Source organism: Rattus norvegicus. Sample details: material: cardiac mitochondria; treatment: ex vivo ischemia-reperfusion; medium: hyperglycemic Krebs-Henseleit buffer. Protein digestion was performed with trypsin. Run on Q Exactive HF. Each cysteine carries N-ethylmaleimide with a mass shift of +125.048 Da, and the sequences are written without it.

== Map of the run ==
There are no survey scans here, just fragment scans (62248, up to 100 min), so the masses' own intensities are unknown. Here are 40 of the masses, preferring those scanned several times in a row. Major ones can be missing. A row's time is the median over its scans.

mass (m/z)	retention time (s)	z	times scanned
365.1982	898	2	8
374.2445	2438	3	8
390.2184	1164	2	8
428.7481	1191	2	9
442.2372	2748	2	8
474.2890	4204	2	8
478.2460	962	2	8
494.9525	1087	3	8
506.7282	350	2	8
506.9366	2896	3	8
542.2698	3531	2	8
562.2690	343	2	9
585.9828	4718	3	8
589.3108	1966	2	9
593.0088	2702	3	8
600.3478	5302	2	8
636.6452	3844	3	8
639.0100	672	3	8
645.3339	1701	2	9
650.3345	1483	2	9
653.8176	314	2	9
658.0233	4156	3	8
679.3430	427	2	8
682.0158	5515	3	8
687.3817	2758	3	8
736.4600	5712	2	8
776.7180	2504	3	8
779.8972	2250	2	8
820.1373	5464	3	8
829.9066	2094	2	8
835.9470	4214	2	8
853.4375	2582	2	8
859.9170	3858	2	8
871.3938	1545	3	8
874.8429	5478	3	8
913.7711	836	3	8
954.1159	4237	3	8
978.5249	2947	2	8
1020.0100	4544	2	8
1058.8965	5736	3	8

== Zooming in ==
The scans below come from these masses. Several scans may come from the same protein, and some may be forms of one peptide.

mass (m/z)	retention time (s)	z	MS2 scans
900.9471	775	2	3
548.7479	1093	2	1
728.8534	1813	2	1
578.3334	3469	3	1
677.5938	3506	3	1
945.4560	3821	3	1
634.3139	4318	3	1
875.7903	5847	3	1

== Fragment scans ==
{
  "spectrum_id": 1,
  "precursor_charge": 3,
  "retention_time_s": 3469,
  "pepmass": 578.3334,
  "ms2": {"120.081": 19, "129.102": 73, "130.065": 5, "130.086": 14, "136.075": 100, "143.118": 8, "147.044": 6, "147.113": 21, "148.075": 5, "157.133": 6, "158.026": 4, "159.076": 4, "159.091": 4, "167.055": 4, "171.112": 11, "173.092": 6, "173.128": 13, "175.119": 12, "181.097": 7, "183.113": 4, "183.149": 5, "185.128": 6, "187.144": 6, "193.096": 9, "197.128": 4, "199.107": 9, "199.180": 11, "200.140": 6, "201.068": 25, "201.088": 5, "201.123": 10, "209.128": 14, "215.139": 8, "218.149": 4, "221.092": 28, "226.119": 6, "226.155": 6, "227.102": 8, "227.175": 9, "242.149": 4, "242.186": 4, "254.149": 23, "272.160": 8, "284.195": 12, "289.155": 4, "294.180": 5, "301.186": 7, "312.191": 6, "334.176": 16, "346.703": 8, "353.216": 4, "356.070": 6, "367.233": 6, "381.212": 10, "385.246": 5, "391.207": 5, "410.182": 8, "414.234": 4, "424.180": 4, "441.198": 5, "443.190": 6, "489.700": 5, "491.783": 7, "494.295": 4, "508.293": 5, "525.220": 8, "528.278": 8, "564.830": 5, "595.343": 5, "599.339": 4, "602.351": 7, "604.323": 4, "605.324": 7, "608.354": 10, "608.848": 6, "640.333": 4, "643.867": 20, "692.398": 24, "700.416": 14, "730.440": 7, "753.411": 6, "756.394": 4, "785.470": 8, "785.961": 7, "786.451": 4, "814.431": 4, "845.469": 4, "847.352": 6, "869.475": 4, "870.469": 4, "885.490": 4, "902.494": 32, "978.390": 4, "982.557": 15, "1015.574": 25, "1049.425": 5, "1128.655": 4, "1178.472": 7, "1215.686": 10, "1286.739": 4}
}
Fragment ions: no assignments
Match: no confident match

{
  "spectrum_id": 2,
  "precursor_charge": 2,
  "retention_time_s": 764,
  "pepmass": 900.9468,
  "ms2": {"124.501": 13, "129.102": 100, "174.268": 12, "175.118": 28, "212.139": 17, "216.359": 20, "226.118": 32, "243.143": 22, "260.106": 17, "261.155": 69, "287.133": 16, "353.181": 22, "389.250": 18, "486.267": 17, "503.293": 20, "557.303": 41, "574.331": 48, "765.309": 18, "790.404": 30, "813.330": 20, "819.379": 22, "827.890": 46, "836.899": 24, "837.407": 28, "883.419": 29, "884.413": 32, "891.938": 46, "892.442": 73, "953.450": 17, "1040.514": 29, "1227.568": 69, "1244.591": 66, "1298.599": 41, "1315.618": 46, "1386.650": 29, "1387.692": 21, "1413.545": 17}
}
Fragment ions: y2 +NK = 261.155, y3 +K = 389.250, y4 +N = 503.293, y5 +A = 574.331, y7 +TD = 790.404, y11 = 1244.591, y12 +A = 1315.618, y13 +A = 1386.650, y16++ +TGQ = 836.899, b5 = 486.267, b6 +A = 557.303, b12 = 1227.568, b13 +A = 1298.599, b16++ +NKN = 827.890, y1-H2O = 129.102, y2-H2O = 243.143, b2-H2O = 212.139, b16-NH3++ = 819.379, precursor-H2O++ = 891.938, precursor-NH3++ = 892.442, internal TGQ = 287.133, y16++ isotope = 837.407
Match: KTGQAAGFSYTDANKNK [near certain, 99%]
Source protein: Cytochrome c, somatic (Cycs, P62898)

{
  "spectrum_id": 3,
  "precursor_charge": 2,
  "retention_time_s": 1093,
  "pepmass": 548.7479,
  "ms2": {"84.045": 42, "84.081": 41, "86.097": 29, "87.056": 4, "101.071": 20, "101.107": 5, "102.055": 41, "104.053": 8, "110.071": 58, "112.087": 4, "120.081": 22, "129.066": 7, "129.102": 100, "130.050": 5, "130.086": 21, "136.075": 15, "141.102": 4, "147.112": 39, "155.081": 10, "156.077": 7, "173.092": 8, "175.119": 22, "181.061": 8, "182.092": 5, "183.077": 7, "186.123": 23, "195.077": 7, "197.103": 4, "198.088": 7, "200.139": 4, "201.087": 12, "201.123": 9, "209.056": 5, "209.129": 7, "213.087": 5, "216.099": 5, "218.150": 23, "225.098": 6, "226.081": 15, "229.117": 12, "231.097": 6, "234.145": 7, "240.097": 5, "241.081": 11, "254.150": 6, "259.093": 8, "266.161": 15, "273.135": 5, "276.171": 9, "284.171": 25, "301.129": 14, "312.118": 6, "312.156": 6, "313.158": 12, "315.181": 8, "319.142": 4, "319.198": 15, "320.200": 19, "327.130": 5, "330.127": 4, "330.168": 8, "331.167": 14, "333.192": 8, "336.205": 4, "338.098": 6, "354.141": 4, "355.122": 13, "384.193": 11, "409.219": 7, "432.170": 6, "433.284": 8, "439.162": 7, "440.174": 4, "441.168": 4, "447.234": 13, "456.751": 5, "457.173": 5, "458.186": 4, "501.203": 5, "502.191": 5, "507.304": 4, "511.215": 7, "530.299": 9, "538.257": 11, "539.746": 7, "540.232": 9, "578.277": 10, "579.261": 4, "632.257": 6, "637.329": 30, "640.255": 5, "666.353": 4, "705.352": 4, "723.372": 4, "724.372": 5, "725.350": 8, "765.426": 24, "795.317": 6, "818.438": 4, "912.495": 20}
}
Fragment ions: y1 +K = 147.112, y2 +H = 284.171, y3 +Y = 447.234, y4 +M = 578.277, y5 +F = 725.350, y1-H2O = 129.102, y1-NH3 = 130.086, y2-H2O = 266.161, b2-H2O = 225.098, b2-NH3 = 226.081, b3-H2O = 354.141, b3-NH3 = 355.122, b4-H2O = 501.203, b4-NH3 = 502.191, b5-H2O = 632.257, b6-H2O = 795.317, a1 = 101.071, precursor-H2O++ = 539.746, precursor-NH3++ = 540.232, internal MYH = 432.170, immonium E-H2O = 84.045, immonium K-NH3 = 84.081, immonium N = 87.056, immonium K = 101.107, immonium E = 102.055, immonium M = 104.053, immonium H = 110.071, immonium F = 120.081, immonium Y = 136.075
Match: QNEFMYHK [near certain, 99%]
Source protein: [histone H3]-lysine(4) N-trimethyltransferase (Smyd1, A6IA68)
Probably co-isolated: GKFKVESFR (2+, m/z 549.31): y1 = 175.119, b2 = 186.123, b3 = 333.192, y3 = 409.219, y5 = 637.329, y6 = 765.426, y7 = 912.495

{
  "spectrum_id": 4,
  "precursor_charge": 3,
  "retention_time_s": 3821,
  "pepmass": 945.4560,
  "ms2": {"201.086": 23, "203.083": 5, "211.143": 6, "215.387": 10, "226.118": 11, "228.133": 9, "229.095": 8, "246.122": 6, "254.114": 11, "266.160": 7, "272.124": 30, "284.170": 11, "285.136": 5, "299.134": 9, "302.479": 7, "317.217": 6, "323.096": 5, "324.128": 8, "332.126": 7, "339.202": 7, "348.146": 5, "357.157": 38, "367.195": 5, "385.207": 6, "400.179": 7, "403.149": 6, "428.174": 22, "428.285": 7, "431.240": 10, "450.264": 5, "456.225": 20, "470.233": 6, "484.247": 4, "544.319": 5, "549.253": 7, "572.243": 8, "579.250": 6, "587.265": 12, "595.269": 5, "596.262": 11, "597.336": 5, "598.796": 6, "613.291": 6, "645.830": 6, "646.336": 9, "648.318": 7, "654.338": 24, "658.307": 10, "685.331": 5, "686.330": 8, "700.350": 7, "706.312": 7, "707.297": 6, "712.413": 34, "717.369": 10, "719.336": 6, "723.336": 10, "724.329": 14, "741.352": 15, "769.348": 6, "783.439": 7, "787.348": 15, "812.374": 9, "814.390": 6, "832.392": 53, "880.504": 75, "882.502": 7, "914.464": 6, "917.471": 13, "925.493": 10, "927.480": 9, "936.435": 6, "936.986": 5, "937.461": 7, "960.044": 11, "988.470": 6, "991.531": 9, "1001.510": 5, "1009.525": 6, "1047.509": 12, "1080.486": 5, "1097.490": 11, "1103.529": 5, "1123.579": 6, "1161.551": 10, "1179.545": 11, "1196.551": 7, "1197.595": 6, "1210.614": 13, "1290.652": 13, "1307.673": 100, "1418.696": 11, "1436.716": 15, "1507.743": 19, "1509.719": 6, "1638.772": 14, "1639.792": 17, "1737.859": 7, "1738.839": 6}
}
Fragment ions: y2 +HK = 284.170, y3 +F = 431.240, y4 +L = 544.319, y6 +PA = 712.413, y7 +A = 783.439, y8 +P = 880.504, y10 +NE = 1123.579, y11 +S = 1210.614, y12 +P = 1307.673, y12++ = 654.338, y13 +E = 1436.716, y14 +A = 1507.743, y15 +M = 1638.772, y16 +V = 1737.859, y19++ +PMQ = 1047.509, b2 +EA = 201.086, b3 +A = 272.124, b4 +L = 385.207, b6 +NN = 613.291, b7 +Q = 741.352, b10 +PMQ = 1097.490, b11 +V = 1196.551, y2-H2O = 266.160, y9-H2O = 991.531, y12-NH3 = 1290.652, y12-NH3++ = 645.830, y13-H2O = 1418.696, b3-H2O = 254.114, b4-H2O = 367.195, b6-NH3 = 596.262, b7-H2O = 723.336, b7-NH3 = 724.329, b10-NH3 = 1080.486, b11-NH3 = 1179.545, internal MA = 203.083, internal QP = 226.118, internal LN = 228.133, internal FH = 285.136, internal PSN = 299.134, internal MAE = 332.126, internal QPM = 357.157, internal EPSN = 428.174, internal PMQV = 456.225, internal LNNQ = 470.233, internal PMQVM = 587.265, internal PAPALF = 597.336, internal PMQVMA = 658.307, y12-NH3++ isotope = 646.336
Match: EAALNNQPMQVMAEPSNEPAPALFHK [near certain, 99%]
Source protein: [histone H3]-lysine(4) N-trimethyltransferase (Smyd1, A6IA68)

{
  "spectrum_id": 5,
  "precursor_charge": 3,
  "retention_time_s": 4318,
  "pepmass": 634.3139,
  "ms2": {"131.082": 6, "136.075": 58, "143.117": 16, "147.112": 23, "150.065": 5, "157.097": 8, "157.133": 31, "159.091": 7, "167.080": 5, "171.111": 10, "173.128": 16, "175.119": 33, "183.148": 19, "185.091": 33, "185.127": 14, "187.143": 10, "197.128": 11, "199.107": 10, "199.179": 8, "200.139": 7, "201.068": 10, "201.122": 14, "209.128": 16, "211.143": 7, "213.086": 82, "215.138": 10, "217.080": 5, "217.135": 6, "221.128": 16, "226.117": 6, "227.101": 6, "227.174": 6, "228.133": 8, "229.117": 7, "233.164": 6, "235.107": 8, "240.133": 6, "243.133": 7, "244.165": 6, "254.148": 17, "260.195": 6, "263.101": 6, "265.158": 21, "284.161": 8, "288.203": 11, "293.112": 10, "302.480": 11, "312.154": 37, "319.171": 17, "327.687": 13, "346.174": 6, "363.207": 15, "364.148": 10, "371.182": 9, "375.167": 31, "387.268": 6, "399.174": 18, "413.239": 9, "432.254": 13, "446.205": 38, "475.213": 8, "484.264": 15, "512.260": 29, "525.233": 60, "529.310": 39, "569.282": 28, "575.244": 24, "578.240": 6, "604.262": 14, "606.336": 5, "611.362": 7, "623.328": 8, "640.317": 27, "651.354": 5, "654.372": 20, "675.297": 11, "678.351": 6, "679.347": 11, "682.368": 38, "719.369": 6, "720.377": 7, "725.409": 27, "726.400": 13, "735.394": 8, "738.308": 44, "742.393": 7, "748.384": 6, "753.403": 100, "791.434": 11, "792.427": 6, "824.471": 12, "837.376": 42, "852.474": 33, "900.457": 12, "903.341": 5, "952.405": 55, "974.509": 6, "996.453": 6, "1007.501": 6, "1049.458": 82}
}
Fragment ions: y1 +K = 147.112, y2 +C = 375.167, y3 +A = 446.205, y4 +E = 575.244, y5 +Y = 738.308, y6 +V = 837.376, y7 +D = 952.405, y8 +P = 1049.458, y8++ = 525.233, b4 = 399.174, b5 +I = 512.260, b6 +G = 569.282, b7 +I = 682.368, b8 +A = 753.403, b9 +V = 852.474, b8-H2O = 735.394, a4 = 371.182, a5 = 484.264, a7 = 654.372, a8 = 725.409, a9 = 824.471, internal IG-CO = 143.117, internal IA-CO = 157.133, internal IG = 171.111, internal PD-CO = 185.091, internal IA = 185.127, internal VP = 197.128, internal PD = 213.086, internal YE = 293.112, internal VPD = 312.154, internal YEA = 364.148, internal PDVY = 475.213, internal PDVYE = 604.262, internal PDVYEA = 675.297, immonium Y = 136.075
Match: GFGHIGIAVPDVYEACK [near certain, 99%]
Source protein: Lactoylglutathione lyase (Glo1, Q6P7Q4)

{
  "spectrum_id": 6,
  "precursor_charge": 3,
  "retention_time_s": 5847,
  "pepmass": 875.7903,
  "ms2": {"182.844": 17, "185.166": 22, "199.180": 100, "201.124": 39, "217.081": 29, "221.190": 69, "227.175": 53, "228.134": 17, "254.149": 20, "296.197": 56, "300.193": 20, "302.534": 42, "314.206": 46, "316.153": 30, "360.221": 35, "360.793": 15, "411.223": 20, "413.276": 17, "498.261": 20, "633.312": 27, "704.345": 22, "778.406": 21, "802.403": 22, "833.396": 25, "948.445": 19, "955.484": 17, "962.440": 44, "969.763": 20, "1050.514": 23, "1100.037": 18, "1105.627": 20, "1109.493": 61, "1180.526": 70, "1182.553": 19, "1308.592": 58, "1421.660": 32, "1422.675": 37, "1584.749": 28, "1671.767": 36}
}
Fragment ions: y5 = 633.312, y6 +A = 704.345, y7 +E = 833.396, y8 +E = 962.440, y9 +F = 1109.493, y10 +A = 1180.526, y11 +Q = 1308.592, y12 +L = 1421.660, y13 +Y = 1584.749, y14 +S = 1671.767, y18++ = 1050.514, y19++ +V = 1100.037, b2 +LL = 227.175, b3 +S = 314.206, b3-H2O = 296.197, a2 = 199.180, internal LS = 201.124, internal SE = 217.081, internal SIV = 300.193, internal LSIV = 413.276, y12 isotope = 1422.675
Match: LLSIVSEVLSYLQAFEEASHYAR [near certain, 99%]
Source protein: [histone H3]-lysine(4) N-trimethyltransferase (Smyd1, A6IA68)

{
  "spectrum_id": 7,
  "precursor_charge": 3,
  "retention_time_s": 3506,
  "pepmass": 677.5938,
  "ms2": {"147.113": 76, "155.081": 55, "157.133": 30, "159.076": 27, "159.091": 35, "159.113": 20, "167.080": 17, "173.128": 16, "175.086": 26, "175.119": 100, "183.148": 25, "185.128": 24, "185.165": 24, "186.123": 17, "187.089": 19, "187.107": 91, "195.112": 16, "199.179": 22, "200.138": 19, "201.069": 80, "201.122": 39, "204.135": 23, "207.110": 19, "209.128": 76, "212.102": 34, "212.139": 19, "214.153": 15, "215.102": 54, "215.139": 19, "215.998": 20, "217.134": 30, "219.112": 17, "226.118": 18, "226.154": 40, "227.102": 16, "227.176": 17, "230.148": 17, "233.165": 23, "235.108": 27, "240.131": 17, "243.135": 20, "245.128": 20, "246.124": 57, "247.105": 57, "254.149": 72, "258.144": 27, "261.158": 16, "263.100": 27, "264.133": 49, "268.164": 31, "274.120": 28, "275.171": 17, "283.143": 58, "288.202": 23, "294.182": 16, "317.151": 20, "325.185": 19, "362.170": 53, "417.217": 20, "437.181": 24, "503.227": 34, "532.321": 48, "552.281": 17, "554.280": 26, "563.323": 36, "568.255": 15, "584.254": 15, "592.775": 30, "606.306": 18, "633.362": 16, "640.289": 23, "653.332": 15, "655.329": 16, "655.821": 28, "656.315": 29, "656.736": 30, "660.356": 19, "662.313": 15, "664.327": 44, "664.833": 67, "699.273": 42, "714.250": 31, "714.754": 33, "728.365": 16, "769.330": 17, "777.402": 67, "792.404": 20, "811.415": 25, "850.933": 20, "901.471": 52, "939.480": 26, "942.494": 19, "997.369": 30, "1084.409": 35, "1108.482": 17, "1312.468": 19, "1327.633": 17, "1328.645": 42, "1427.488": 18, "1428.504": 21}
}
Fragment ions: y1 +K = 147.113, y2 +Q = 275.171, y3 +C = 503.227, y4 +H = 640.289, y5 +E = 769.330, y6 +C = 997.369, y7 +S = 1084.409, y8 +C = 1312.468, y8++ = 656.736, y9 +D = 1427.488, y9++ = 714.250, y2-NH3 = 258.144, b2-H2O = 274.120, b3-H2O = 437.181, b4-H2O = 584.254, b5-H2O = 699.273, a2 = 264.133, y9++ isotope = 714.754, y9 isotope = 1428.504
Match: QYYFDCSCEHCQK picked at isotope +2 [near certain, 99%]
Source protein: [histone H3]-lysine(4) N-trimethyltransferase (Smyd1, A6IA68)

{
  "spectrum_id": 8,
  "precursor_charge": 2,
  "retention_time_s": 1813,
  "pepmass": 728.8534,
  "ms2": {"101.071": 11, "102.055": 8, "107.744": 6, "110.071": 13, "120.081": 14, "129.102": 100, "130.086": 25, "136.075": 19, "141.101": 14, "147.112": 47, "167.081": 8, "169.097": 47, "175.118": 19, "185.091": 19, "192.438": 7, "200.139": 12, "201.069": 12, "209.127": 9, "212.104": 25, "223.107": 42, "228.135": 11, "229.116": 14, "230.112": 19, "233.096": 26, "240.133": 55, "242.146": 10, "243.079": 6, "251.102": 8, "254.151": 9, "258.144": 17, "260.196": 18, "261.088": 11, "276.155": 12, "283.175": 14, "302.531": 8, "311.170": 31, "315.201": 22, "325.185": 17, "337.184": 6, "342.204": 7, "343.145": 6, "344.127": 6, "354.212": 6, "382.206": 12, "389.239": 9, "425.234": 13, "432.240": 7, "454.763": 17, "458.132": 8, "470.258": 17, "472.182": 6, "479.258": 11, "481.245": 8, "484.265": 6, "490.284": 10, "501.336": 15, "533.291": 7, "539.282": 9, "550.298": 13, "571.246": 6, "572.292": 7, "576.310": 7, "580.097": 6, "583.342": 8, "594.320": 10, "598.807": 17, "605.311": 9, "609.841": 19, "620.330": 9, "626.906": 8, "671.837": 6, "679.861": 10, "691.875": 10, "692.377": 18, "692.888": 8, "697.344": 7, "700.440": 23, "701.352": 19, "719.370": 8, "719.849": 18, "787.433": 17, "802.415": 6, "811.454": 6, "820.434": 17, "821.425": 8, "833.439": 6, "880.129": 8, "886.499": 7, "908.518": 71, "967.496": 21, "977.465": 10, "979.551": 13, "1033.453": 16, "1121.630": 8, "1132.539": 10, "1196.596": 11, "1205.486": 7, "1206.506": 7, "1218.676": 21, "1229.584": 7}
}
Fragment ions: y1 +K = 147.112, y2 +E = 276.155, y3 +L = 389.239, y4 +T = 490.284, y5 +D = 605.311, y7 +SK = 820.434, y8 +F = 967.496, y8++ = 484.265, y10 +TQ = 1196.596, y10++ = 598.807, b2 +EM = 261.088, y1-H2O = 129.102, y1-NH3 = 130.086, y2-H2O = 258.144, y7-H2O = 802.415, y9-H2O++ = 539.282, b2-H2O = 243.079, b3-H2O = 344.127, b4-H2O = 472.182, a1 = 102.055, a2 = 233.096, precursor-H2O++ = 719.849, immonium Q = 101.071, immonium F = 120.081
Match: EMTQFSKDTLEK [near certain, 99%]
Source protein: [histone H3]-lysine(4) N-trimethyltransferase (Smyd1, A6IA68)

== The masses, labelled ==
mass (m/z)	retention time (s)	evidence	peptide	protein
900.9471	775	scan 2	KTGQAAGFSYTDANKNK	Cycs
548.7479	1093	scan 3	QNEFMYHK	Smyd1
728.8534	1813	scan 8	EMTQFSKDTLEK	Smyd1
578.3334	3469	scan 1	not assigned	-
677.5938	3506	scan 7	QYYFDCSCEHCQK picked at isotope +2	Smyd1
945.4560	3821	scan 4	EAALNNQPMQVMAEPSNEPAPALFHK	Smyd1
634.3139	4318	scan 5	GFGHIGIAVPDVYEACK	Glo1
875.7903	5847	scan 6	LLSIVSEVLSYLQAFEEASHYAR	Smyd1

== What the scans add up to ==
- Scans 3, 4, 6, 7 and 8: 5 peptides of [histone H3]-lysine(4) N-trimethyltransferase (Smyd1, A6IA68). These scans cover residues 269-281, 304-315, 353-375, 453-460 and 463-488 of its 490 residues.